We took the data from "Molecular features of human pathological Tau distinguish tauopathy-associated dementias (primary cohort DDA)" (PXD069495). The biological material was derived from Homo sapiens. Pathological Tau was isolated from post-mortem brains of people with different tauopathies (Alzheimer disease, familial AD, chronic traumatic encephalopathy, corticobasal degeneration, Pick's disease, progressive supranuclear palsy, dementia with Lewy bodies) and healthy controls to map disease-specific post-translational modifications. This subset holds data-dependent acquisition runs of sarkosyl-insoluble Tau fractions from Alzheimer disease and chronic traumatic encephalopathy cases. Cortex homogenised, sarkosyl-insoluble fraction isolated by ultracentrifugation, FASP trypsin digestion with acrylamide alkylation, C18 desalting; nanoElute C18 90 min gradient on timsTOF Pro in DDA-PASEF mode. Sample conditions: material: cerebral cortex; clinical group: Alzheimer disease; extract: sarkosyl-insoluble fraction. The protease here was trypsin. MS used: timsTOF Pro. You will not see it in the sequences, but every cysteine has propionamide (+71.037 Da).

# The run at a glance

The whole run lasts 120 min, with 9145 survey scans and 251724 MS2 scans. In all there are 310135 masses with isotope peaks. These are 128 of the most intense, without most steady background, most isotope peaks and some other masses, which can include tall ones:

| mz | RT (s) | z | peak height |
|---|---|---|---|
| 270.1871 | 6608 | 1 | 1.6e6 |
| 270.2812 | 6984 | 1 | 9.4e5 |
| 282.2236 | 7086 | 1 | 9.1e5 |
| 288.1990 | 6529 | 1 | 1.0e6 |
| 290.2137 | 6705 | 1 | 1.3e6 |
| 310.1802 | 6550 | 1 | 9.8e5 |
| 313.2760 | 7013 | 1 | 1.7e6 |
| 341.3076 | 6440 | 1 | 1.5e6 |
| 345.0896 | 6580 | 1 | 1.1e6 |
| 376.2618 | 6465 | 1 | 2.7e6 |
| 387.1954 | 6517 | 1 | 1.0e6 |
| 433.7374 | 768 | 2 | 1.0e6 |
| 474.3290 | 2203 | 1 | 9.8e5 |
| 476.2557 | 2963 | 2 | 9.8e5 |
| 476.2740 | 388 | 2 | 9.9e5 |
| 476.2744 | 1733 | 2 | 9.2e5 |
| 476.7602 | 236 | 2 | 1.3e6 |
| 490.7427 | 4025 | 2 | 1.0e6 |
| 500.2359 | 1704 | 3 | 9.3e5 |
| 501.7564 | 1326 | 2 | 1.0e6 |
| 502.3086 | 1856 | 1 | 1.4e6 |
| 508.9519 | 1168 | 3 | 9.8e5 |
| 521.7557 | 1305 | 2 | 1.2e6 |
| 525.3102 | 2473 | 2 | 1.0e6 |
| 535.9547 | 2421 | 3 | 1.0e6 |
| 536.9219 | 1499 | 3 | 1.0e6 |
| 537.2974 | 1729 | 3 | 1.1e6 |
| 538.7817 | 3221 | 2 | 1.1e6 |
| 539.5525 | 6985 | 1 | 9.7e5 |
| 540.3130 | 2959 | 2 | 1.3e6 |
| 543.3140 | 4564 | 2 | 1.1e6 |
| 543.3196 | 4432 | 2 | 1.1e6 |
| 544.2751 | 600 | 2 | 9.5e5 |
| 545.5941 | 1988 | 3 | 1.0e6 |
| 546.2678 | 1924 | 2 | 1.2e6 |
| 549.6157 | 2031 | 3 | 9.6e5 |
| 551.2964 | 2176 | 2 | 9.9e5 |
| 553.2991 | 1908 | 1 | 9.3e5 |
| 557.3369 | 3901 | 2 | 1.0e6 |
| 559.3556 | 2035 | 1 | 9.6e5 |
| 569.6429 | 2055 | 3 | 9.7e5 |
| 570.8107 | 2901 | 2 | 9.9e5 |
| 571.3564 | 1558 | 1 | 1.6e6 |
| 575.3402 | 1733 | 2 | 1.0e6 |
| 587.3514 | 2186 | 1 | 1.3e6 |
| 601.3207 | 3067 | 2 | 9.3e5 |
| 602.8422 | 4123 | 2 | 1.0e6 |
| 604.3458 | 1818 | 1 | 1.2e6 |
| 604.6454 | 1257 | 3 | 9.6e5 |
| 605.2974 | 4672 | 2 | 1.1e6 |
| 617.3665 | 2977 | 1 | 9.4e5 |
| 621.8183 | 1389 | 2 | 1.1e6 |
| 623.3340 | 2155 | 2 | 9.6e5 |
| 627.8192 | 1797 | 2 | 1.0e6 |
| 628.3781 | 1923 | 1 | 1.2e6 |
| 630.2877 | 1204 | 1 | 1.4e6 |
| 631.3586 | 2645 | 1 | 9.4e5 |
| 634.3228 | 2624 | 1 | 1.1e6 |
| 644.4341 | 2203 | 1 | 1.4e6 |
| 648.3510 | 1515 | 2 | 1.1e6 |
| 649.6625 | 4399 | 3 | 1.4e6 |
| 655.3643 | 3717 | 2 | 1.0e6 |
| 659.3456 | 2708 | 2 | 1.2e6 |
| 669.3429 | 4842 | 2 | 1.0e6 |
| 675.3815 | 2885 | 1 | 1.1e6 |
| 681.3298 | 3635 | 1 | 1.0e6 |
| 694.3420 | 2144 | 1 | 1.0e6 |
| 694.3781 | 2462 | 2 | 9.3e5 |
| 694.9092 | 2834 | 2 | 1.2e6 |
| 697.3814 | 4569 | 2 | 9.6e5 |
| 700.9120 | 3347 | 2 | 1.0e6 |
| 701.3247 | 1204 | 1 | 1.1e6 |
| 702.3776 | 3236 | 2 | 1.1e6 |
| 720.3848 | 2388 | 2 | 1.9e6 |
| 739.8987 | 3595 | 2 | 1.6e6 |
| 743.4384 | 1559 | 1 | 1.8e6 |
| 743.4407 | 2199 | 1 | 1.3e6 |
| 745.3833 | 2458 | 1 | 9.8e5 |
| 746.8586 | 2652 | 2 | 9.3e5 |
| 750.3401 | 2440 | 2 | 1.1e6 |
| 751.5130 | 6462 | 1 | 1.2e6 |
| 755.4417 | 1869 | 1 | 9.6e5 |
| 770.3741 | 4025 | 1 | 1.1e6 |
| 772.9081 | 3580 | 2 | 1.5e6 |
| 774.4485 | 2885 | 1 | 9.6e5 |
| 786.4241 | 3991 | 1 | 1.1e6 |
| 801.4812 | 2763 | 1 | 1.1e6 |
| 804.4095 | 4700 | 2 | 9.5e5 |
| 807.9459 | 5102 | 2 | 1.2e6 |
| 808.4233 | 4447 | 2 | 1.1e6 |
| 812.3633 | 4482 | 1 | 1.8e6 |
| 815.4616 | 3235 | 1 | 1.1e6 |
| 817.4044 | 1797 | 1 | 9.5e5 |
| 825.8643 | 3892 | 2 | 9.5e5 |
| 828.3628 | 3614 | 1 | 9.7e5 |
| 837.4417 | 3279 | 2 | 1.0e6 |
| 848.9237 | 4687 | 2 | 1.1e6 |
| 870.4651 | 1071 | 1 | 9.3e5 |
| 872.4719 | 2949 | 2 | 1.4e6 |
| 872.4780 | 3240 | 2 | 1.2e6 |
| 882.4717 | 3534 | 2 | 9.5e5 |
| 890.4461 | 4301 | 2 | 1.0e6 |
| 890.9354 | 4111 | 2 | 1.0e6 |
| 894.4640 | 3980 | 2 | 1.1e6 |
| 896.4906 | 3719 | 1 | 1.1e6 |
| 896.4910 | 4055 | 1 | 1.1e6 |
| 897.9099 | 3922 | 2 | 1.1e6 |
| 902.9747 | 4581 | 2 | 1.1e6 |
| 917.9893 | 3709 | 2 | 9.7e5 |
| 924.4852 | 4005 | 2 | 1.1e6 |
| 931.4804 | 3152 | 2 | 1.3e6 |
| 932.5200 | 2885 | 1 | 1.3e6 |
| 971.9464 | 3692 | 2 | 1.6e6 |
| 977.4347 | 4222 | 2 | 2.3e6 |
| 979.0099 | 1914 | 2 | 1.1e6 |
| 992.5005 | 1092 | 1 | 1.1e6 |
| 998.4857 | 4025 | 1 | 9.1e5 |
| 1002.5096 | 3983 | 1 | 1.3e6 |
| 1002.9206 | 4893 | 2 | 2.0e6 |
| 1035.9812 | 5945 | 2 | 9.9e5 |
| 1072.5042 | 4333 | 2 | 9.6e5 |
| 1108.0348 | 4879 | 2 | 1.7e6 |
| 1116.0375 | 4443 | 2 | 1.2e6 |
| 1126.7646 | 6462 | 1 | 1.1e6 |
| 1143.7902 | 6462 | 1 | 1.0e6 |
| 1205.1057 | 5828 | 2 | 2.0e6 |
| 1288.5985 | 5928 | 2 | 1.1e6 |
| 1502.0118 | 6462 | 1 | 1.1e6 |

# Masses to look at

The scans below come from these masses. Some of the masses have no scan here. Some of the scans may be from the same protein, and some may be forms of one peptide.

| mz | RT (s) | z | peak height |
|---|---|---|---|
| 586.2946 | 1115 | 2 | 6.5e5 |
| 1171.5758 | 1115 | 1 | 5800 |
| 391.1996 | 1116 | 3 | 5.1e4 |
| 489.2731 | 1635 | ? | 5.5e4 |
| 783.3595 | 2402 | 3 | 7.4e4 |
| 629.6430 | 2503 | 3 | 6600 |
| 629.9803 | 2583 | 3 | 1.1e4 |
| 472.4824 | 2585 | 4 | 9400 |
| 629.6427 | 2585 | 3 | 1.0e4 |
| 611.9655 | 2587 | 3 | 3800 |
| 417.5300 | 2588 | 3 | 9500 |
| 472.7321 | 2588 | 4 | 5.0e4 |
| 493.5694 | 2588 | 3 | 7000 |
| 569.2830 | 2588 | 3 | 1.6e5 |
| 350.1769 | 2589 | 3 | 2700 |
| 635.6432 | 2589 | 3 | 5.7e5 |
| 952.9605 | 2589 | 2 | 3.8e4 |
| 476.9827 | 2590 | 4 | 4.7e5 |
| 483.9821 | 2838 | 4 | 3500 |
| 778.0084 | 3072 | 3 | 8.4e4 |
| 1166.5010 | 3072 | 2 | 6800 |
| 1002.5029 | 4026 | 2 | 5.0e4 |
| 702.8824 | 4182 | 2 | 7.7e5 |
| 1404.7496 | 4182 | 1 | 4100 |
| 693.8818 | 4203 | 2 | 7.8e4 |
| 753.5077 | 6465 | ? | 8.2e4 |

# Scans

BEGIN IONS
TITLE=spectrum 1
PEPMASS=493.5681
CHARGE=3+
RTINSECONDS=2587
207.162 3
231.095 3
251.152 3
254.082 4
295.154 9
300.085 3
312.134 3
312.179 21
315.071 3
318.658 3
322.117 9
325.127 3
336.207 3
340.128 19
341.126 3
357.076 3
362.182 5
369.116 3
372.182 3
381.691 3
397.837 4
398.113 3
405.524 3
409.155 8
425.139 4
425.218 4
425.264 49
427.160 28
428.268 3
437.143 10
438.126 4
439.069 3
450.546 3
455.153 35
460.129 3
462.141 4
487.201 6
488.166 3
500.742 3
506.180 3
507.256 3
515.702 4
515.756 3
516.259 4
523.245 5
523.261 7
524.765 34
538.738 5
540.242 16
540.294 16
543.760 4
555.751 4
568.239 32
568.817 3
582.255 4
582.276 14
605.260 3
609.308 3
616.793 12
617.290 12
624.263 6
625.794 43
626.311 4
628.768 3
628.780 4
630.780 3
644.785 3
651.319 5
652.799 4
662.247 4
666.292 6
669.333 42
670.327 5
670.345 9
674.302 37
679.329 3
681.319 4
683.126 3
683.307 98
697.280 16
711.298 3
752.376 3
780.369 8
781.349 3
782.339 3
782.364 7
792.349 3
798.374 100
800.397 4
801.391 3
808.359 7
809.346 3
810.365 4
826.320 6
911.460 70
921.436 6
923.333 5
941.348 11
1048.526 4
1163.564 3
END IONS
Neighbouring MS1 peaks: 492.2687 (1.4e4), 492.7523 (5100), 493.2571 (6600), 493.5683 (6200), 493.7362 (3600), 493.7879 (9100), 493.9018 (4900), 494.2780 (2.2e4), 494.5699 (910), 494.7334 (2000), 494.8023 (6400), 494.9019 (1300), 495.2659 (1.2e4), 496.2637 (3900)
Best hit: LDSDHLEEDIHR, 0.99
From: Neurofilament medium polypeptide (NEFM, P07197)
Assignments:
m/z 251.152: int HL
m/z 295.154: y2-17
m/z 312.179: y2
m/z 322.117: int SDH-18
m/z 340.128: int SDH
m/z 425.264: y3
m/z 455.153: int DSDH
m/z 515.756: y8-18^2+
m/z 523.261: y4-17
m/z 524.765: y8^2+
m/z 540.242: a5
m/z 540.294: y4
m/z 568.239: b5
m/z 582.276: y9^2+
m/z 616.793: y10-18^2+
m/z 617.290: y10-18^2+ isotope
m/z 625.794: y10^2+
m/z 651.319: y5-18
m/z 652.799: b11^2+
m/z 669.333: y5
m/z 674.302: y11-18^2+
m/z 681.319: b6
m/z 683.307: y11^2+
m/z 780.369: y6-18
m/z 781.349: y6-17
m/z 792.349: b7-18
m/z 798.374: y6
m/z 810.365: b7
m/z 911.460: y7
m/z 1048.526: y8

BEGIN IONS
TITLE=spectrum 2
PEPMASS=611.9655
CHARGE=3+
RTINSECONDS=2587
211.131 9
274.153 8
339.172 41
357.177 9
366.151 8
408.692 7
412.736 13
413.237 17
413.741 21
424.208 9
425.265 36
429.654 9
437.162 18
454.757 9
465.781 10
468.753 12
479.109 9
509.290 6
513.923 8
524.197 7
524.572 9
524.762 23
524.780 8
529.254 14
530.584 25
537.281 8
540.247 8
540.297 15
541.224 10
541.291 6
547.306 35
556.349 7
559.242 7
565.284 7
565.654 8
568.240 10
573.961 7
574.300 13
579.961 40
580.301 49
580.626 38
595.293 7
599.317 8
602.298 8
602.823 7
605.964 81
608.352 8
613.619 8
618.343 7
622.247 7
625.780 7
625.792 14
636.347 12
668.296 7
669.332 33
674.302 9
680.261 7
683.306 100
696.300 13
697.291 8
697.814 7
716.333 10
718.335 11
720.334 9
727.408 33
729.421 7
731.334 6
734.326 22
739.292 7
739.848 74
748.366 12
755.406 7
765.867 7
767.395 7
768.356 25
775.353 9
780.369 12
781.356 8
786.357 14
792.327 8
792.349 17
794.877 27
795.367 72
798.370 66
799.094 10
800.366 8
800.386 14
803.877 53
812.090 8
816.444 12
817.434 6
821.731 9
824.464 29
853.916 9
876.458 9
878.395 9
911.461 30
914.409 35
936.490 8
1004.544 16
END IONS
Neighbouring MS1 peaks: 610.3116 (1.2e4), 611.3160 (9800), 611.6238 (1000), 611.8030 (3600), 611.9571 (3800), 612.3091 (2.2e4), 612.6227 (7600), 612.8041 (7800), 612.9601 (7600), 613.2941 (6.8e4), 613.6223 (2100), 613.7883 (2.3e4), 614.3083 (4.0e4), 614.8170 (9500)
Against scan 1, this peptide measures about 355.19 Da heavier. Shared peaks include that scan's y3, y5, y6, y7, y8^2+, y10^2+ and y11^2+.
Best hit: QVQLDSDHLEEDIHR, 0.99
From: Neurofilament medium polypeptide (NEFM, P07197)
Assignments:
m/z 357.177: int QLD
m/z 425.265: y3
m/z 524.762: y8^2+
m/z 605.964: p-18^3+
m/z 625.792: y10^2+
m/z 669.332: y5
m/z 674.302: y11-18^2+
m/z 683.306: y11^2+
m/z 731.334: y12-17^2+
m/z 739.848: y12^2+
m/z 768.356: b7-18
m/z 780.369: y6-18
m/z 786.357: b7
m/z 794.877: y13-18^2+
m/z 795.367: y13-17^2+
m/z 798.370: y6
m/z 803.877: y13^2+
m/z 911.461: y7

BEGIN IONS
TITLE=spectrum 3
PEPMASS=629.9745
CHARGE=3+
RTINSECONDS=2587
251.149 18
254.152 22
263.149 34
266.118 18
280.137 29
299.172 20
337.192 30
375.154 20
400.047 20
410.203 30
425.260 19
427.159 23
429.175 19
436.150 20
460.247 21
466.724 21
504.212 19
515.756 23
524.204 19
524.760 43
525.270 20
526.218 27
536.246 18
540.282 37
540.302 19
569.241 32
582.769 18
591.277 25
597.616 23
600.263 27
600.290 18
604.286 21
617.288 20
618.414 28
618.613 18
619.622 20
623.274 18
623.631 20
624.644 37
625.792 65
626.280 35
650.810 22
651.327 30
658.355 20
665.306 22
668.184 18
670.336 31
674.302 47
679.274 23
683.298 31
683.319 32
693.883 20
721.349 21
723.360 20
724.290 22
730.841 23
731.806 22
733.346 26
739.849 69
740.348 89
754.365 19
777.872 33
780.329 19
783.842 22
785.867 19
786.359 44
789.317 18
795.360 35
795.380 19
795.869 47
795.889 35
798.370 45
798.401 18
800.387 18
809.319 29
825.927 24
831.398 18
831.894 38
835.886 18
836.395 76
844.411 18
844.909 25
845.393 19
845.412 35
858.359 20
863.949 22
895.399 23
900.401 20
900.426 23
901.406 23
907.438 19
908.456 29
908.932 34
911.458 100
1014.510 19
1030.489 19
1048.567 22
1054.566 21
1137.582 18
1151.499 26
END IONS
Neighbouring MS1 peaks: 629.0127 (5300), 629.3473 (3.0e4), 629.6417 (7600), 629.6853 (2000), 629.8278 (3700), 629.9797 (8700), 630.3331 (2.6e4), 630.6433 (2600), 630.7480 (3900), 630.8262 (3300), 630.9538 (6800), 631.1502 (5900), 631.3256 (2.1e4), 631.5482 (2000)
Relative to scan 2, this peptide measures about 54.03 Da heavier. The peaks in common include scan 2's y3, y6, y7, y8^2+, y10^2+, y11^2+ and y12^2+.
Best hit: AQVQ(-17.03)LDSDHLEEDIHR, 0.90
From: Neurofilament medium polypeptide (NEFM, P07197)
Assignments:
m/z 299.172: b3
m/z 410.203: b4
m/z 425.260: y3
m/z 515.756: y8-18^2+
m/z 524.760: y8^2+
m/z 540.282: y4
m/z 625.792: y10^2+
m/z 651.327: y5-18
m/z 674.302: y11-18^2+
m/z 683.298: y11^2+
m/z 730.841: y12-18^2+
m/z 739.849: y12^2+
m/z 740.348: y12^2+ isotope
m/z 786.359: y13-18^2+
m/z 795.360: y13^2+
m/z 795.869: y13^2+ isotope
m/z 798.370: y6
m/z 835.886: y14-18^2+
m/z 836.395: y14-17^2+
m/z 844.909: y14^2+
m/z 845.412: y14^2+ isotope
m/z 900.401: y15-17^2+
m/z 908.932: y15^2+
m/z 911.458: y7
m/z 1030.489: y8-18

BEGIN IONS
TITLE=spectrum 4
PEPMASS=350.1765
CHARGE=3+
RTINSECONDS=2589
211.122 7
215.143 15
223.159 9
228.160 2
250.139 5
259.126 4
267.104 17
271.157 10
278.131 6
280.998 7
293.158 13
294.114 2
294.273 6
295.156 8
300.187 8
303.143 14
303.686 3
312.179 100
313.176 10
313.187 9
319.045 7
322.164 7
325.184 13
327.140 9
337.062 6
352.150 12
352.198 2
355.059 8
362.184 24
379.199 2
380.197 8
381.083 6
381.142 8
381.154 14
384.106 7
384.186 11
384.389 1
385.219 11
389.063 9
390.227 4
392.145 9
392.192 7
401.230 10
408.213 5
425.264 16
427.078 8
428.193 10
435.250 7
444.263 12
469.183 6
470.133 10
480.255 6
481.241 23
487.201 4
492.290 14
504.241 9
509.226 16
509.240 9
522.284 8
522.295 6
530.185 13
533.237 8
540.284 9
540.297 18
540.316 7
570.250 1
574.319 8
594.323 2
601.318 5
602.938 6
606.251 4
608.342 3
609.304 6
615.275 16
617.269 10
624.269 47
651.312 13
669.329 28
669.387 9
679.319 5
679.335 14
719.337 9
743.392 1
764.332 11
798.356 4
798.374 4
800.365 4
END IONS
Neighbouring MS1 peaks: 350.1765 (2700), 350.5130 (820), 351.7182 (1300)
Relative to scan 1, this peptide measures about 430.17 Da lighter. The two peak together, so the shorter may have broken off the longer in the ion source. Shared peaks include scan 1's y2, y3, y4, y5 and y6. Moved by the same mass: that scan's b7 to 380.197 (b3 here).
Best hit: HLEEDIHR, 0.98
From: Neurofilament medium polypeptide (NEFM, P07197)
Assignments:
m/z 223.159: a2
m/z 295.156: y2-17
m/z 312.179: y2
m/z 352.198: a3
m/z 362.184: b3-18
m/z 380.197: b3
m/z 425.264: y3
m/z 481.241: a4
m/z 509.240: b4
m/z 522.284: y4-18
m/z 540.284: y4
m/z 606.251: b5-18
m/z 624.269: b5
m/z 651.312: y5-18
m/z 669.329: y5
m/z 719.337: b6-18
m/z 798.374: y6

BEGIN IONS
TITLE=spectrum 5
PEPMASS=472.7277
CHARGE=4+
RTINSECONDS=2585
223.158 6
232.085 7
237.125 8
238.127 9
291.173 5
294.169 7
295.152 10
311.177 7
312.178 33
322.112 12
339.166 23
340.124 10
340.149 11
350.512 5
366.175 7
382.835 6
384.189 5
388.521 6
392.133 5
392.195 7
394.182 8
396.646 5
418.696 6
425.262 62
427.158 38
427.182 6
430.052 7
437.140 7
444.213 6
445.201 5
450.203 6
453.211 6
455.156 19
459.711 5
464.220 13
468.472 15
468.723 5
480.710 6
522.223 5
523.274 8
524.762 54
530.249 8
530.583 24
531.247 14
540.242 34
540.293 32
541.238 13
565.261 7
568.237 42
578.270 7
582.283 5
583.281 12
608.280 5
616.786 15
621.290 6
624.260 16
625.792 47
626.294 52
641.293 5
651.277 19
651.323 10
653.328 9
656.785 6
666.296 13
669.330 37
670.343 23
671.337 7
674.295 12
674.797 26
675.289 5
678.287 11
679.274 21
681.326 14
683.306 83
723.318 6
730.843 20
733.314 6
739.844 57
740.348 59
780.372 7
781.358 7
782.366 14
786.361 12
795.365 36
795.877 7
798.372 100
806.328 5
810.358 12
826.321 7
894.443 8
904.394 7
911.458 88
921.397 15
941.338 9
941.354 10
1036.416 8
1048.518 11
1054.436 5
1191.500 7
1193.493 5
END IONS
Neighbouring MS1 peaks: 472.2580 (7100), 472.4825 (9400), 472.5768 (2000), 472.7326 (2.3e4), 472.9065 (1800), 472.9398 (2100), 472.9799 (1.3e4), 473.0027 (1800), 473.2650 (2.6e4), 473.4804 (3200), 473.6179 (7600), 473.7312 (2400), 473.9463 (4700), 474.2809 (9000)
The same neutral mass as scan 3, in a different charge state and at about the same time. Recurring here: scan 3's y4, y6, y7, y8^2+, y10^2+, y11^2+, y12^2+ and y13^2+.
Best hit: AQVQ(-17.03)LDSDHLEEDIHR, 0.75; alternatively AQ(-17.03)VQLDSDHLEEDIHR, 0.10
From: Neurofilament medium polypeptide (NEFM, P07197)
Assignments (first sequence):
m/z 294.169: y2-18
m/z 295.152: y2-17
m/z 312.178: y2
m/z 322.112: int SDH-18
m/z 339.166: int QVQ(-17.03)
m/z 340.124: int SDH
m/z 340.149: int Q(-17.03)LD
m/z 366.175: int DHL
m/z 388.521: y9^3+
m/z 392.195: b4-18
m/z 425.262: y3
m/z 427.182: int Q(-17.03)LDS
m/z 453.211: int SDHL
m/z 455.156: int DSDH
m/z 468.472: p-17^4+
m/z 468.723: p-17^4+ isotope
m/z 480.710: b9-17^2+
m/z 524.762: y8^2+
m/z 530.583: y13^3+
m/z 540.293: y4
m/z 582.283: y9^2+
m/z 616.786: y10-18^2+
m/z 621.290: b6-17
m/z 625.792: y10^2+
m/z 626.294: y10^2+ isotope
m/z 651.323: y5-18
m/z 666.296: b12-17^2+
m/z 669.330: y5
m/z 674.295: y11-18^2+
m/z 674.797: b12^2+
m/z 683.306: y11^2+
m/z 723.318: b13-18^2+
m/z 730.843: y12-18^2+
m/z 739.844: y12^2+
m/z 740.348: y12^2+ isotope
m/z 780.372: y6-18
m/z 781.358: y6-17
m/z 786.361: y13-18^2+
m/z 795.365: y13^2+
m/z 798.372: y6
m/z 894.443: y7-17
m/z 911.458: y7
m/z 1048.518: y8

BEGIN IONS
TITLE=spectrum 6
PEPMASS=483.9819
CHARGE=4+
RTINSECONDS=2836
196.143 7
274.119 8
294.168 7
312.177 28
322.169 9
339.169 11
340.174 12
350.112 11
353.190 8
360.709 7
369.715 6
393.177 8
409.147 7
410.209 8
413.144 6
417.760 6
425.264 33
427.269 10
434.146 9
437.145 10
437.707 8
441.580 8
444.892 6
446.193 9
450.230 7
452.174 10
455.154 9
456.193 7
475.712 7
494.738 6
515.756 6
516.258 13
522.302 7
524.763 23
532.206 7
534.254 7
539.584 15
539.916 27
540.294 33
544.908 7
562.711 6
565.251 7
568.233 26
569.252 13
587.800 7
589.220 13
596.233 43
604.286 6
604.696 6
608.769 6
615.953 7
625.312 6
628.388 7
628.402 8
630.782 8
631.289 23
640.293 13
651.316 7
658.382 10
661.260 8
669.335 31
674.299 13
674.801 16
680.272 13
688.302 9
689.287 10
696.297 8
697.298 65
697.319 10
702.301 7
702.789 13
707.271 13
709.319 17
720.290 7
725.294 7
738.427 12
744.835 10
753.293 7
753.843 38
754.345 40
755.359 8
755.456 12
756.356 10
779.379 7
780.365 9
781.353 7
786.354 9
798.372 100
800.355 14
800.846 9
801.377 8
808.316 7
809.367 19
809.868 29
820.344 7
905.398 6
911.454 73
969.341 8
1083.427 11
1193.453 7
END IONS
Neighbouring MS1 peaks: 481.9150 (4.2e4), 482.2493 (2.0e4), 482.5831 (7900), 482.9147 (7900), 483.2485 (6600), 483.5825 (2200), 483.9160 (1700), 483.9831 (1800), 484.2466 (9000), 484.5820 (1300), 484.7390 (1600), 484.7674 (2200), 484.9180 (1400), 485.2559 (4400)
Compared with scan 3, this peptide measures about 45.00 Da heavier. The peaks in common include scan 3's y3, y4, y6, y7 and y8^2+.
Best hit: AQVQLDS(+27.99)DHLEEDIHR, 0.85
From: Neurofilament medium polypeptide (NEFM, P07197)
Assignments:
m/z 294.168: y2-18
m/z 312.177: y2
m/z 410.209: b4-17
m/z 425.264: y3
m/z 515.756: y8-18^2+
m/z 516.258: y8-17^2+
m/z 522.302: b5-18
m/z 524.763: y8^2+
m/z 540.294: y4
m/z 630.782: y10-18^2+
m/z 651.316: y5-18
m/z 669.335: y5
m/z 688.302: b12-18^2+
m/z 697.298: y11^2+
m/z 697.319: b12^2+
m/z 744.835: y12-18^2+
m/z 753.843: y12^2+
m/z 754.345: y12^2+ isotope
m/z 780.365: y6-18
m/z 781.353: y6-17
m/z 798.372: y6
m/z 809.367: y13-17^2+
m/z 809.868: y13-17^2+ isotope
m/z 911.454: y7

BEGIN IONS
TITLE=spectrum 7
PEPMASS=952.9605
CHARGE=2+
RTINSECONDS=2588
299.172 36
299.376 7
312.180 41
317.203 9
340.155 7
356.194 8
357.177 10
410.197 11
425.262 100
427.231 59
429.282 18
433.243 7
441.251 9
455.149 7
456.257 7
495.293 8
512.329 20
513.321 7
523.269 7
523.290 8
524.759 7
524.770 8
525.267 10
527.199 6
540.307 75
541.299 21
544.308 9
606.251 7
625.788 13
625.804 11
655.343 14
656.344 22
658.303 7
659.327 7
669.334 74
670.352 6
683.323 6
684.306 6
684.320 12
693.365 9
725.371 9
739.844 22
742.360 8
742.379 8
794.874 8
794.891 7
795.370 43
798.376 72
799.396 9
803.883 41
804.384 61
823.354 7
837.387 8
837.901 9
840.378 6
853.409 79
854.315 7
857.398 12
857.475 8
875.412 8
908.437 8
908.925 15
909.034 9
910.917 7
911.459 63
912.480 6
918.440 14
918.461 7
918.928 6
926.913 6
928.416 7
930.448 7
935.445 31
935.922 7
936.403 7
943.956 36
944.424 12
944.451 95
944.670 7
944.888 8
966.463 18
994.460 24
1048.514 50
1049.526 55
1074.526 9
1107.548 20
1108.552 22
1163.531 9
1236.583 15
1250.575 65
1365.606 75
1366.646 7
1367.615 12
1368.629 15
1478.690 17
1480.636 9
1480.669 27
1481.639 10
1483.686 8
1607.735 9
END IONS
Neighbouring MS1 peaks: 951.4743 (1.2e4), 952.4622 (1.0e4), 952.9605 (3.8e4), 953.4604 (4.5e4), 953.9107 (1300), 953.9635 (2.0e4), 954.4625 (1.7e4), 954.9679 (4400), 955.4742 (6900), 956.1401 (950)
Compared with scan 3, the neutral mass is about 17.00 Da heavier. Shared peaks include scan 3's b3, y3, y6, y7, y8^2+, y10^2+ and y12^2+. Moved by the same mass, divided by the ion's charge: scan 3's y14^2+ to 853.409.
Best hit: AQVQLDSDHLEEDIHR, 0.99
From: Neurofilament medium polypeptide (NEFM, P07197)
Assignments:
m/z 299.172: b3
m/z 312.180: y2
m/z 356.194: int QVQ
m/z 357.177: int QLD
m/z 410.197: b4-17
m/z 425.262: y3
m/z 427.231: b4
m/z 455.149: int DSDH
m/z 523.269: y4-17
m/z 523.290: b5-17
m/z 524.759: y8^2+
m/z 540.307: b5
m/z 625.788: y10^2+
m/z 655.343: b6
m/z 669.334: y5
m/z 683.323: b12^2+
m/z 739.844: y12^2+
m/z 742.379: b7
m/z 794.874: y13-18^2+
m/z 795.370: y13-17^2+
m/z 798.376: y6
m/z 803.883: y13^2+
m/z 804.384: y13^2+ isotope
m/z 840.378: b8-17
m/z 853.409: y14^2+
m/z 857.398: b8
m/z 908.437: y15-18^2+
m/z 908.925: y15-17^2+
m/z 911.459: y7
m/z 943.956: p-18^2+
m/z 944.451: p-17^2+
m/z 966.463: a9
m/z 994.460: b9
m/z 1048.514: y8
m/z 1049.526: y8 isotope
m/z 1107.548: b10
m/z 1108.552: b10 isotope
m/z 1163.531: y9
m/z 1236.583: b11
m/z 1250.575: y10
m/z 1365.606: b12
m/z 1478.690: y12
m/z 1480.669: b13

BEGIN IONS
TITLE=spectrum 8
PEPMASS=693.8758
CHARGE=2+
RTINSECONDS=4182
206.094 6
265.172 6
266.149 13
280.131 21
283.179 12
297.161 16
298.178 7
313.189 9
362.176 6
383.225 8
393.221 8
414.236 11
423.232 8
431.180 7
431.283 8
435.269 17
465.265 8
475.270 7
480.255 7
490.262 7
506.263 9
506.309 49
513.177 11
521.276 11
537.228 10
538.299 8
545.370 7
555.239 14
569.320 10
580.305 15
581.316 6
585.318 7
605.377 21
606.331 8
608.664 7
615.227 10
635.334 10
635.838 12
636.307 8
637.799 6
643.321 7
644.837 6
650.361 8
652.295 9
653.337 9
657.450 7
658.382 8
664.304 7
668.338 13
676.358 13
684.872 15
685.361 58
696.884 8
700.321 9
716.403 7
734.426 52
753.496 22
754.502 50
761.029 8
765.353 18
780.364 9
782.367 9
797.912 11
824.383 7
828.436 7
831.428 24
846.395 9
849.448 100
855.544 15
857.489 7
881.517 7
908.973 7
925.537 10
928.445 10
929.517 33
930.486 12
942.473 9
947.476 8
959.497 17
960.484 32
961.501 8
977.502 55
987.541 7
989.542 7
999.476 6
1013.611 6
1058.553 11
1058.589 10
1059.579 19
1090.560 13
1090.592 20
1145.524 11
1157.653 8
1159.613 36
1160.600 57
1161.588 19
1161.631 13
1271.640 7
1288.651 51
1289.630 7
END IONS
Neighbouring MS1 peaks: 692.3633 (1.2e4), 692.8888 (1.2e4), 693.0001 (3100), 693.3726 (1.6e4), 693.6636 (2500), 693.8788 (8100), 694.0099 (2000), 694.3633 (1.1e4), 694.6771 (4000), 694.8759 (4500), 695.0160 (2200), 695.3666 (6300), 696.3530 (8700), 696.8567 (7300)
Best hit: VQS(-18.01)LQDEVAFLR, 0.90
From: Neurofilament medium polypeptide (NEFM, P07197)
Assignments:
m/z 280.131: b3-17
m/z 297.161: b3
m/z 393.221: b4-17
m/z 435.269: y3
m/z 480.255: y8-18^2+
m/z 506.309: y4
m/z 521.276: b5-17
m/z 538.299: b5
m/z 580.305: y10^2+
m/z 605.377: y5
m/z 635.334: y11-18^2+
m/z 635.838: y11-18^2+ isotope
m/z 636.307: b6-17
m/z 653.337: b6
m/z 684.872: p-18^2+
m/z 685.361: p-17^2+
m/z 716.403: y6-18
m/z 734.426: y6
m/z 765.353: b7-17
m/z 782.367: b7
m/z 831.428: y7-18
m/z 849.448: y7
m/z 959.497: y8-18
m/z 960.484: y8-17
m/z 977.502: y8
m/z 1090.592: y9
m/z 1159.613: y10

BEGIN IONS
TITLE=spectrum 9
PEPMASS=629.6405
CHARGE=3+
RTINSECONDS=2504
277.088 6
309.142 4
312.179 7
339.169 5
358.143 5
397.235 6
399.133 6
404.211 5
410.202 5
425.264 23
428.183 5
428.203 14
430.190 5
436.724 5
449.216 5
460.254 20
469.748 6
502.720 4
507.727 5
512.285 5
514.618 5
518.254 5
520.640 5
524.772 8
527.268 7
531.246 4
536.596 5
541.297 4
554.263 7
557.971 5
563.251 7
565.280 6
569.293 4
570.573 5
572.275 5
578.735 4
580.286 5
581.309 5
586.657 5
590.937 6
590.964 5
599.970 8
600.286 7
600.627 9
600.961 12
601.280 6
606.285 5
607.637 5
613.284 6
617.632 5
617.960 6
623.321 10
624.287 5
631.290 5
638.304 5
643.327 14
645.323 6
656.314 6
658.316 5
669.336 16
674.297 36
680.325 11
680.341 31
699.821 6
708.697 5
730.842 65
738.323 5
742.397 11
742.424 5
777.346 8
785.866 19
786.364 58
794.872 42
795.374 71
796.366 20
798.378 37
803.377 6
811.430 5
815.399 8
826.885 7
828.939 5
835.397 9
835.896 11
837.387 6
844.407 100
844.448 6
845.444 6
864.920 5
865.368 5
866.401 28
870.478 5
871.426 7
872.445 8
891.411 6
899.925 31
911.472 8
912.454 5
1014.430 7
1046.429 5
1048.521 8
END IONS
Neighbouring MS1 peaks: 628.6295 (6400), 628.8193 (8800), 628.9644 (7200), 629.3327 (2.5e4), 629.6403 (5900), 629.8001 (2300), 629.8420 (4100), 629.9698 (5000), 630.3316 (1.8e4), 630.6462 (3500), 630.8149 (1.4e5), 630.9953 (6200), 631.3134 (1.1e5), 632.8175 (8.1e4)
Best hit: AQVQLDS(-18.01)DHLEEDIHR, 0.30; alternatively AQVQLD(-18.01)SDHLEEDIHR, 0.30; alternatively AQVQLDSD(-18.01)HLEEDIHR, 0.30
From: Neurofilament medium polypeptide (NEFM, P07197)
Assignments (first sequence):
m/z 312.179: y2
m/z 410.202: b4-17
m/z 425.264: y3
m/z 524.772: y8^2+
m/z 601.280: b11-17^2+
m/z 669.336: y5
m/z 674.297: y11^2+
m/z 730.842: y12^2+
m/z 785.866: y13-18^2+
m/z 786.364: y13-17^2+
m/z 794.872: y13^2+
m/z 795.374: y13^2+ isotope
m/z 798.378: y6
m/z 835.397: y14-18^2+
m/z 835.896: y14-17^2+
m/z 844.407: y14^2+
m/z 899.925: y15-17^2+
m/z 911.472: y7
m/z 1048.521: y8

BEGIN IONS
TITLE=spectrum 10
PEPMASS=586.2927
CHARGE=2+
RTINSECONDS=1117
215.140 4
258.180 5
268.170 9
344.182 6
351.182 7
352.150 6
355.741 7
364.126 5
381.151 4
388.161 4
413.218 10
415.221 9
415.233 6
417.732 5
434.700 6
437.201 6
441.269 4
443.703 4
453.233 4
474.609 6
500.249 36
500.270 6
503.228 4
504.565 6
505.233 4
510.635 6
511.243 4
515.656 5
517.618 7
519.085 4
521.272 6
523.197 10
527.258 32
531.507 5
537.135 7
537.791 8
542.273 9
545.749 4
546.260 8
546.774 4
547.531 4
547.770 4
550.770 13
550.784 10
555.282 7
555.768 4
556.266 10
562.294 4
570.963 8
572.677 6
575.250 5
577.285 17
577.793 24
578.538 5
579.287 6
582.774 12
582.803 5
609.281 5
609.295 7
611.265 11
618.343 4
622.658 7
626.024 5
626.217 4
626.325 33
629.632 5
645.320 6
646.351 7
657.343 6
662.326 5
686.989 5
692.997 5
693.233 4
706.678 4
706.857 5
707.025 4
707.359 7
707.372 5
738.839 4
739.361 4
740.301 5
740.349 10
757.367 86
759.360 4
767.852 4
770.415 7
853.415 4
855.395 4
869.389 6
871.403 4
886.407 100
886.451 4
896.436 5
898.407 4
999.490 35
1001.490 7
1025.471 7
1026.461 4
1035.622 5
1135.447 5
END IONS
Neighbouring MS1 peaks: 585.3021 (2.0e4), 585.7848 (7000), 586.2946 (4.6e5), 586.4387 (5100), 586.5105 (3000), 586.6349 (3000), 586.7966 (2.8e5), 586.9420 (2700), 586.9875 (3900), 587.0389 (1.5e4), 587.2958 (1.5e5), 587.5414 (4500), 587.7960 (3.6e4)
Best hit: ATLEMVNHEK, 0.99
From: Neurofilament medium polypeptide (NEFM, P07197)
Assignments:
m/z 215.140: int TL
m/z 258.180: a3
m/z 268.170: b3-18
m/z 344.182: int TLE
m/z 381.151: int NHE
m/z 413.218: y3
m/z 415.221: b4
m/z 434.700: y7-18^2+
m/z 443.703: y7^2+
m/z 500.249: y8^2+
m/z 527.258: y4
m/z 546.260: b5
m/z 550.770: y9^2+
m/z 577.285: p-18^2+
m/z 609.295: y5-17
m/z 626.325: y5
m/z 645.320: b6
m/z 739.361: y6-18
m/z 740.349: y6-17
m/z 757.367: y6
m/z 759.360: b7
m/z 869.389: y7-17
m/z 886.407: y7
m/z 896.436: b8
m/z 999.490: y8
m/z 1025.471: b9

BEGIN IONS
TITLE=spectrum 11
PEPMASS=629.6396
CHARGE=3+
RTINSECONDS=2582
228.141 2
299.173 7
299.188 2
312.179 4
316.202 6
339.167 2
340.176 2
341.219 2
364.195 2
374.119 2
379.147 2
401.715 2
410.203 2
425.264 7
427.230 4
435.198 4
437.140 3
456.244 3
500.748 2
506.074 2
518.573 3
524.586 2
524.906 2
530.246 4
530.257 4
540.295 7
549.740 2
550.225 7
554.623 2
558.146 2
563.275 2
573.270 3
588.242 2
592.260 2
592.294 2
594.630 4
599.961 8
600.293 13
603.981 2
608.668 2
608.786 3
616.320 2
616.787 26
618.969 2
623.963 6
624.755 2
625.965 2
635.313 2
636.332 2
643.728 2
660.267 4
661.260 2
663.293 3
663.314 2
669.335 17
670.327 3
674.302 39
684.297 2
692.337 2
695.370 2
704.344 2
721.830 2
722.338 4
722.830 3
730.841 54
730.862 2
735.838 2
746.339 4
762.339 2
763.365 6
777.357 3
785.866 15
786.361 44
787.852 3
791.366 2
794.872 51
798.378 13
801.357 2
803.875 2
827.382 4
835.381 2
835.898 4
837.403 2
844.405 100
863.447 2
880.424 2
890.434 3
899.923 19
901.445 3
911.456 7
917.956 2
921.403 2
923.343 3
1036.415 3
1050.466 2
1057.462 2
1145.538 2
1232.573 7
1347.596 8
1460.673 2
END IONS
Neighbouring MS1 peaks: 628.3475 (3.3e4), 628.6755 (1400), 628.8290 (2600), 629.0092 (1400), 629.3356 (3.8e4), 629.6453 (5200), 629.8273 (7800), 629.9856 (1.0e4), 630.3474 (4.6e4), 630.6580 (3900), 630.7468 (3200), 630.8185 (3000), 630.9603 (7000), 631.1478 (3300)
Against scan 7, this peptide measures about 18.01 Da lighter. Recurring here: that scan's b3, b4, y2, y3, y5, y6 and y7. Shifted by that mass, divided by the ion's charge: scan 7's b12 to 1347.596, b12^2+ to 674.302, y9 to 1145.538, y10 to 1232.573, y10^2+ to 616.787.
Best hit: AQVQLDSD(-18.01)HLEEDIHR, 0.85
From: Neurofilament medium polypeptide (NEFM, P07197)
Assignments:
m/z 299.173: b3
m/z 312.179: y2
m/z 341.219: int VQL
m/z 374.119: int EED
m/z 410.203: b4-17
m/z 425.264: y3
m/z 427.230: b4
m/z 435.198: int SD(-18.01)HL
m/z 437.140: int DSD(-18.01)H
m/z 456.244: int VQLD
m/z 530.246: y13^3+
m/z 540.295: y4
m/z 563.275: y14^3+
m/z 573.270: y9^2+
m/z 616.787: y10^2+
m/z 623.963: p-17^3+
m/z 669.335: y5
m/z 674.302: b12^2+
m/z 721.830: y12-18^2+
m/z 722.338: y12-17^2+
m/z 722.830: b13-18^2+
m/z 730.841: y12^2+
m/z 785.866: y13-18^2+
m/z 786.361: y13-17^2+
m/z 794.872: y13^2+
m/z 798.378: y6
m/z 835.898: y14-17^2+
m/z 844.405: y14^2+
m/z 899.923: y15-17^2+
m/z 911.456: y7
m/z 1145.538: y9
m/z 1232.573: y10
m/z 1347.596: b12
m/z 1460.673: y12

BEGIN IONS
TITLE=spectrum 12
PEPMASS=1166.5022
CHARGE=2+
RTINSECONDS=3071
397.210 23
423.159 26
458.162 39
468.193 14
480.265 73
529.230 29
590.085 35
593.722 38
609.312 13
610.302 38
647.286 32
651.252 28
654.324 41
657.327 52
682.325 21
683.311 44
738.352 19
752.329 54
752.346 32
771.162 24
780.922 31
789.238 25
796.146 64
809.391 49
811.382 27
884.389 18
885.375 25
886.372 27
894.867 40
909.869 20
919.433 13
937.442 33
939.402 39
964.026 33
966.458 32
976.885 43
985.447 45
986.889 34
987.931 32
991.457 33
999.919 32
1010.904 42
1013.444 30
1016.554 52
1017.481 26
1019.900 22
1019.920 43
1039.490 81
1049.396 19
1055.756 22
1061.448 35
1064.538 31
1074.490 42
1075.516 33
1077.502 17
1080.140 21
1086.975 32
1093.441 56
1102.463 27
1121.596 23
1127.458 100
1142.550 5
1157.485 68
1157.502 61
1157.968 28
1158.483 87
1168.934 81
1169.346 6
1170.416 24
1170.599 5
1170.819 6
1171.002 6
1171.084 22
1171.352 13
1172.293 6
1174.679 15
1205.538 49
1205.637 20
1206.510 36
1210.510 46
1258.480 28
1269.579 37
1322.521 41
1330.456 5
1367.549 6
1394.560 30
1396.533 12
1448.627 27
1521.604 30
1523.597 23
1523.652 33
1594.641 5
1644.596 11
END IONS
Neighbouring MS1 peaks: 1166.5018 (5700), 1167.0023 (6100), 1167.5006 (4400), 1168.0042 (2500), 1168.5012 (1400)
Best hit: SQLESHSDQN(+0.98)MHQAEEWFK, 0.95
From: Neurofilament medium polypeptide (NEFM, P07197)
Assignments:
m/z 480.265: y3
m/z 609.312: y4
m/z 654.324: a6
m/z 682.325: b6
m/z 738.352: y5
m/z 752.329: b7-17
m/z 809.391: y6
m/z 884.389: b8
m/z 885.375: y14-18^2+
m/z 919.433: y7-18
m/z 937.442: y7
m/z 1010.904: b17-18^2+
m/z 1019.920: b17^2+
m/z 1074.490: y8
m/z 1093.441: b18^2+
m/z 1127.458: b10
m/z 1157.502: p-18^2+
m/z 1157.968: p-17^2+
m/z 1205.538: y9
m/z 1258.480: b11
m/z 1448.627: y11
m/z 1523.597: b13
m/z 1594.641: b14

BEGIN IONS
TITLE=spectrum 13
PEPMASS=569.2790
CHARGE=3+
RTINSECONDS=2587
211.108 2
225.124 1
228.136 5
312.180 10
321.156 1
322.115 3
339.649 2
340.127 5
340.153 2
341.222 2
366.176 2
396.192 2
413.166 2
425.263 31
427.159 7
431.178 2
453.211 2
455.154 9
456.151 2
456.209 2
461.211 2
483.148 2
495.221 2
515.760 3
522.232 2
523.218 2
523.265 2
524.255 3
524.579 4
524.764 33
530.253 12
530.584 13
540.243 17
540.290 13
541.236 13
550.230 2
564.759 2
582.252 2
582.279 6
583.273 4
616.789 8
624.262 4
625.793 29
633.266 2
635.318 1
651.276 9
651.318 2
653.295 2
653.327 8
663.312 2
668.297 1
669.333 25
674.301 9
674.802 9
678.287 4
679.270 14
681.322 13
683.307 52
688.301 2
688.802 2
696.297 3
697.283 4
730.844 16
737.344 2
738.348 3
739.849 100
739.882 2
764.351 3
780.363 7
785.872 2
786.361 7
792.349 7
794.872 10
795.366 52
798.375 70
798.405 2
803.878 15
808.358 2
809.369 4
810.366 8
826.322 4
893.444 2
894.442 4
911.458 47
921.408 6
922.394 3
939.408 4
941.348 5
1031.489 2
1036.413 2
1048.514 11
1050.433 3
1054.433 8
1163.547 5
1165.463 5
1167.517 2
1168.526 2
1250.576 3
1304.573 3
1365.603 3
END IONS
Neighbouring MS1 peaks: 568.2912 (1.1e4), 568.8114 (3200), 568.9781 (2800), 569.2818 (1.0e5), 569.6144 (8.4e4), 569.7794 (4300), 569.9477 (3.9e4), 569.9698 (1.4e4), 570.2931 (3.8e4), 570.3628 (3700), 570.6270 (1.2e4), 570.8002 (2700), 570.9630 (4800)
Compared with scan 2, the neutral mass is about 128.06 Da lighter. Recurring here: that scan's y5, y6, y7, y8^2+, y10^2+, y11^2+, y12^2+ and y13^2+.
Best hit: VQLDSDHLEEDIHR, 0.99
From: Neurofilament medium polypeptide (NEFM, P07197)
Assignments:
m/z 211.108: b2-17
m/z 228.136: b2
m/z 312.180: y2
m/z 322.115: int SDH-18
m/z 340.127: int SDH
m/z 341.222: b3
m/z 366.176: int DHL
m/z 425.263: y3
m/z 431.178: int LDSD
m/z 453.211: int SDHL
m/z 455.154: int DSDH
m/z 495.221: int DHLE
m/z 515.760: y8-18^2+
m/z 523.265: y4-17
m/z 524.764: y8^2+
m/z 540.290: y4
m/z 582.279: y9^2+
m/z 616.789: y10-18^2+
m/z 625.793: y10^2+
m/z 651.318: y5-18
m/z 669.333: y5
m/z 674.301: y11-18^2+
m/z 674.802: y11-17^2+
m/z 683.307: y11^2+
m/z 730.844: y12-18^2+
m/z 739.849: y12^2+
m/z 780.363: y6-18
m/z 794.872: y13-18^2+
m/z 795.366: b7
m/z 798.375: y6
m/z 803.878: y13^2+
m/z 893.444: y7-18
m/z 894.442: y7-17
m/z 911.458: y7
m/z 1031.489: y8-17
m/z 1048.514: y8
m/z 1163.547: y9
m/z 1250.576: y10
m/z 1365.603: y11

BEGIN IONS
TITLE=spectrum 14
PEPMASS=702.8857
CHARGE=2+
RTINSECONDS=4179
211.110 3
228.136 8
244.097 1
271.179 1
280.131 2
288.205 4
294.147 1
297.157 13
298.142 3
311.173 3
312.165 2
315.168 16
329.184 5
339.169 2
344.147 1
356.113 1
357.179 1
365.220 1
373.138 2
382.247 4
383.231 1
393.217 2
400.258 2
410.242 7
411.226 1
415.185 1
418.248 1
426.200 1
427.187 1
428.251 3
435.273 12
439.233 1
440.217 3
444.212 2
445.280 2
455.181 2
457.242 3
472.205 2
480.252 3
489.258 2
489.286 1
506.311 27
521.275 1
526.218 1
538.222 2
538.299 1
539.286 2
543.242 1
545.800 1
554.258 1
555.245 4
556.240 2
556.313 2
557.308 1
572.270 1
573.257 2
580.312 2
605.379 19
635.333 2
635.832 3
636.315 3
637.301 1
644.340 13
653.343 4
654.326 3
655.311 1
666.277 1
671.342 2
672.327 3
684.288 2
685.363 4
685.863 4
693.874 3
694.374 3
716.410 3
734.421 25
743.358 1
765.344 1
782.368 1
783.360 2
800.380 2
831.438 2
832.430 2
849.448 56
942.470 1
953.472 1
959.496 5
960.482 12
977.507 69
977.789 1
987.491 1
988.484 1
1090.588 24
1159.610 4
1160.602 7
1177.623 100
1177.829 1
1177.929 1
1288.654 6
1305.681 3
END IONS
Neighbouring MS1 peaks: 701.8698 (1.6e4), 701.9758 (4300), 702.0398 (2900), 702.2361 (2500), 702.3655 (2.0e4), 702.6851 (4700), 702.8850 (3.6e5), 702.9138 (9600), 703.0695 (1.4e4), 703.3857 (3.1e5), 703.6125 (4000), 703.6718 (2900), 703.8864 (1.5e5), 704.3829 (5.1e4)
Against scan 8, this peptide measures about 18.02 Da heavier. The peaks in common include scan 8's y3, y4, y5, y6, y7, y8 and y9. Moved by the same mass: scan 8's b5 to 556.313, b6 to 671.342, b7 to 800.380, y10 to 1177.623.
Best hit: VQSLQDEVAFLR, 0.99
From: Neurofilament medium polypeptide (NEFM, P07197)
Assignments:
m/z 211.110: b2-17
m/z 228.136: b2
m/z 271.179: y2-17
m/z 288.205: y2
m/z 297.157: b3-18
m/z 298.142: b3-17
m/z 311.173: int QSL-18
m/z 315.168: b3
m/z 329.184: int QSL
m/z 344.147: int DEV
m/z 357.179: int LQD
m/z 373.138: int QDE
m/z 400.258: a4
m/z 410.242: b4-18
m/z 411.226: b4-17
m/z 415.185: int DEVA
m/z 418.248: y3-17
m/z 428.251: b4
m/z 435.273: y3
m/z 444.212: int SLQD
m/z 457.242: int QSLQ
m/z 472.205: int QDEV
m/z 480.252: y8-18^2+
m/z 489.258: y8^2+
m/z 489.286: y4-17
m/z 506.311: y4
m/z 538.299: b5-18
m/z 539.286: b5-17
m/z 545.800: y9^2+
m/z 556.313: b5
m/z 580.312: y10-18^2+
m/z 605.379: y5
m/z 644.340: y11-18^2+
m/z 653.343: y11^2+
m/z 671.342: b6
m/z 693.874: p-18^2+
m/z 694.374: p-17^2+
m/z 716.410: y6-18
m/z 734.421: y6
m/z 782.368: b7-18
m/z 783.360: b7-17
m/z 800.380: b7
m/z 831.438: y7-18
m/z 832.430: y7-17
m/z 849.448: y7
m/z 953.472: b9-17
m/z 959.496: y8-18
m/z 960.482: y8-17
m/z 977.507: y8
m/z 1090.588: y9
m/z 1159.610: y10-18
m/z 1160.602: y10-17
m/z 1177.623: y10
m/z 1288.654: y11-17
m/z 1305.681: y11

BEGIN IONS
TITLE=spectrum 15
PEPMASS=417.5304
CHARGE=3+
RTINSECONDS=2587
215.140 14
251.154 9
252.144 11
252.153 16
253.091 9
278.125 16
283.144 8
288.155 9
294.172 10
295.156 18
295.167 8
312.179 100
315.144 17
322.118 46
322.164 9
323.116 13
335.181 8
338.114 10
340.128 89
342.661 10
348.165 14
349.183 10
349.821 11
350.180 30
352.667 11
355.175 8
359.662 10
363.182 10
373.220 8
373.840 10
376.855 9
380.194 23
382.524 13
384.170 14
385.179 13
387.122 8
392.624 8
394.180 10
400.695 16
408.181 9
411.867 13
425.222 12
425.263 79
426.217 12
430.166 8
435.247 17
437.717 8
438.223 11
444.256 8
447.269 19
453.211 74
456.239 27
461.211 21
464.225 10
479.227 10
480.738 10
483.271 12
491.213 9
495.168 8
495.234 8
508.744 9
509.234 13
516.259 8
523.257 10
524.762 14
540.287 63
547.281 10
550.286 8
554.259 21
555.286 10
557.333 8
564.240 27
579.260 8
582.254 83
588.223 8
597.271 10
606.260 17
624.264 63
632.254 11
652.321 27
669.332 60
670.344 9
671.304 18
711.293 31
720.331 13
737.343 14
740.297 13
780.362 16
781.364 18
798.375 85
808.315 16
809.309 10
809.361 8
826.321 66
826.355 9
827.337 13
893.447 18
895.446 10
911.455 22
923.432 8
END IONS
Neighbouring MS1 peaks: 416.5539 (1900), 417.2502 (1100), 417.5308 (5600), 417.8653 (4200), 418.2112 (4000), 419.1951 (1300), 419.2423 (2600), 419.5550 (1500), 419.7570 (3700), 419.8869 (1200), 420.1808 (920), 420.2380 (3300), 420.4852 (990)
Against scan 4, this peptide measures about 202.06 Da heavier. The two peak together, so the shorter may have broken off the longer in the ion source. The peaks in common include scan 4's y2, y3, y4, y5 and y6. Shifted by that mass: scan 4's b3 to 582.254 (b5 here), b4 to 711.293 (b6 here), b5 to 826.321 (b7 here).
Best hit: SDHLEEDIHR, 0.99
From: Neurofilament medium polypeptide (NEFM, P07197)
Assignments:
m/z 295.156: y2-17
m/z 312.179: y2
m/z 322.118: b3-18
m/z 340.128: b3
m/z 350.180: y8^3+
m/z 380.194: int HLE
m/z 425.263: y3
m/z 453.211: b4
m/z 456.239: y7^2+
m/z 509.234: int HLEE
m/z 523.257: y4-17
m/z 524.762: y8^2+
m/z 540.287: y4
m/z 554.259: a5
m/z 564.240: b5-18
m/z 582.254: b5
m/z 669.332: y5
m/z 711.293: b6
m/z 780.362: y6-18
m/z 798.375: y6
m/z 808.315: b7-18
m/z 826.321: b7
m/z 893.447: y7-18
m/z 911.455: y7

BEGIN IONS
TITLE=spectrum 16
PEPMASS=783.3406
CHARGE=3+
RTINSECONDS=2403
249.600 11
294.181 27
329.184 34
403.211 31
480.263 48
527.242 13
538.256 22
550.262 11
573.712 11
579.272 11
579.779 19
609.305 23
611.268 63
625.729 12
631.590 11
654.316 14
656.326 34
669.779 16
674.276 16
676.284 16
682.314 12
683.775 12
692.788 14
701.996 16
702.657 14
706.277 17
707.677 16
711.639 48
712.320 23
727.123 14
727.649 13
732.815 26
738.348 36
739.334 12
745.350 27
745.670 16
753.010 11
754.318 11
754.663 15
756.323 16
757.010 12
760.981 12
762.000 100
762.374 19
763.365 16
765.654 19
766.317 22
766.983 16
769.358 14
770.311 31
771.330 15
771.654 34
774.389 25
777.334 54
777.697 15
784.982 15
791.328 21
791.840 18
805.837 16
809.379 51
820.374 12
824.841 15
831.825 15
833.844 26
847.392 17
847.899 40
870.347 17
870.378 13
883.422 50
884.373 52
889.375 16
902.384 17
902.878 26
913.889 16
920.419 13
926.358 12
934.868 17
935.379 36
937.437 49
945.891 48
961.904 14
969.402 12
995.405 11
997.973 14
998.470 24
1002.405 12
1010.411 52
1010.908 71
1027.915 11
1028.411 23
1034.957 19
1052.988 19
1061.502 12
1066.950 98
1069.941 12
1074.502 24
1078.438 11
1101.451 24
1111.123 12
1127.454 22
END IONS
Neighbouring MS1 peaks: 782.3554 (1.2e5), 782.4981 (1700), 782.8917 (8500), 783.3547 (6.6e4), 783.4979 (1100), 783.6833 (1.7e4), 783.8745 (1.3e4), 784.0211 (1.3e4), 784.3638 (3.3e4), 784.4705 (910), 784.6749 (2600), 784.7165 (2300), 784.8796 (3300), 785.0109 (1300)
Against scan 12, this peptide measures about 16.01 Da heavier. The peaks in common include scan 12's b8, b10, y3, y4, y5, y6, y7 and y8. Shifted by that mass, divided by the ion's charge: that scan's b17^2+ to 1027.915, b18^2+ to 1101.451.
Best hit: SQLESHSDQN(+0.98)M(+15.99)HQAEEWFK, 0.80; alternatively SQLESHSDQ(+0.98)NM(+15.99)HQAEEWFK, 0.15
From: Neurofilament medium polypeptide (NEFM, P07197)
Assignments (first sequence):
m/z 294.181: y2
m/z 329.184: b3
m/z 480.263: y3
m/z 527.242: b5-18
m/z 579.272: y9-64^2+
m/z 609.305: y4
m/z 611.268: y9^2+
m/z 682.314: b6
m/z 706.277: b12^2+
m/z 711.639: y17^3+
m/z 732.815: y11^2+
m/z 738.348: y5
m/z 762.000: p-64^3+
m/z 769.358: b7
m/z 770.311: b13^2+
m/z 777.334: p-18^3+
m/z 805.837: b14^2+
m/z 809.379: y6
m/z 824.841: y13-18^2+
m/z 833.844: y13^2+
m/z 870.347: b15^2+
m/z 870.378: y14-64^2+
m/z 884.373: b8
m/z 902.384: y14^2+
m/z 902.878: y14^2+ isotope
m/z 913.889: y15-64^2+
m/z 920.419: y7-17
m/z 926.358: b16-17^2+
m/z 934.868: b16^2+
m/z 937.437: y7
m/z 945.891: y15^2+
m/z 995.405: b9-17
m/z 1010.411: y16^2+
m/z 1010.908: y16^2+ isotope
m/z 1027.915: b17^2+
m/z 1028.411: b17^2+ isotope
m/z 1034.957: y17-64^2+
m/z 1066.950: y17^2+
m/z 1074.502: y8
m/z 1101.451: b18^2+
m/z 1127.454: b10

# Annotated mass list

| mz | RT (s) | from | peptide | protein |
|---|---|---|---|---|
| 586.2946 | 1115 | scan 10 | ATLEMVNHEK | NEFM |
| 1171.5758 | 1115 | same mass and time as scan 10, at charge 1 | ATLEMVNHEK | NEFM |
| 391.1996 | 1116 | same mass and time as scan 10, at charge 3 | ATLEMVNHEK | NEFM |
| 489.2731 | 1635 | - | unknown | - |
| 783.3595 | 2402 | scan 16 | SQLESHSDQN(+0.98)M(+15.99)HQAEEWFK (site uncertain) | NEFM |
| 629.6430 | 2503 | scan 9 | AQVQLDS(-18.01)DHLEEDIHR (site uncertain) | NEFM |
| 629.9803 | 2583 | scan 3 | AQVQ(-17.03)LDSDHLEEDIHR | NEFM |
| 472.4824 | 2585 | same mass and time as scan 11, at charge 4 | AQVQLDSD(-18.01)HLEEDIHR | NEFM |
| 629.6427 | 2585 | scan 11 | AQVQLDSD(-18.01)HLEEDIHR | NEFM |
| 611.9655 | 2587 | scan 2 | QVQLDSDHLEEDIHR | NEFM |
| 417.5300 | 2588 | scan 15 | SDHLEEDIHR | NEFM |
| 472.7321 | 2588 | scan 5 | AQVQ(-17.03)LDSDHLEEDIHR (site uncertain) | NEFM |
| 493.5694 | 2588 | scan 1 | LDSDHLEEDIHR | NEFM |
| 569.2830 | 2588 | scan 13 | VQLDSDHLEEDIHR | NEFM |
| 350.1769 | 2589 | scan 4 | HLEEDIHR | NEFM |
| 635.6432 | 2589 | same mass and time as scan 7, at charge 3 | AQVQLDSDHLEEDIHR | NEFM |
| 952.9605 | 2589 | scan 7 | AQVQLDSDHLEEDIHR | NEFM |
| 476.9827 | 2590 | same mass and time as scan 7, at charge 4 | AQVQLDSDHLEEDIHR | NEFM |
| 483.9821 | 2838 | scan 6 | AQVQLDS(+27.99)DHLEEDIHR | NEFM |
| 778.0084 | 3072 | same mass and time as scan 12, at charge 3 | SQLESHSDQN(+0.98)MHQAEEWFK | NEFM |
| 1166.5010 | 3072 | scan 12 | SQLESHSDQN(+0.98)MHQAEEWFK | NEFM |
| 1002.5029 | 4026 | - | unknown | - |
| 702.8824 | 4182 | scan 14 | VQSLQDEVAFLR | NEFM |
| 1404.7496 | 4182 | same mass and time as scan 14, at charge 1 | VQSLQDEVAFLR | NEFM |
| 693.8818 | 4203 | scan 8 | VQS(-18.01)LQDEVAFLR | NEFM |
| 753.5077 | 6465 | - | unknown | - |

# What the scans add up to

- Scans 1, 2, 3, 4, 5, 6, 7, 8, 9, 10, 11, 12, 13, 14, 15 and 16: 9 peptides of Neurofilament medium polypeptide (NEFM, P07197). These scans cover residues 159-184, 224-235 and 275-293 of its 916 residues.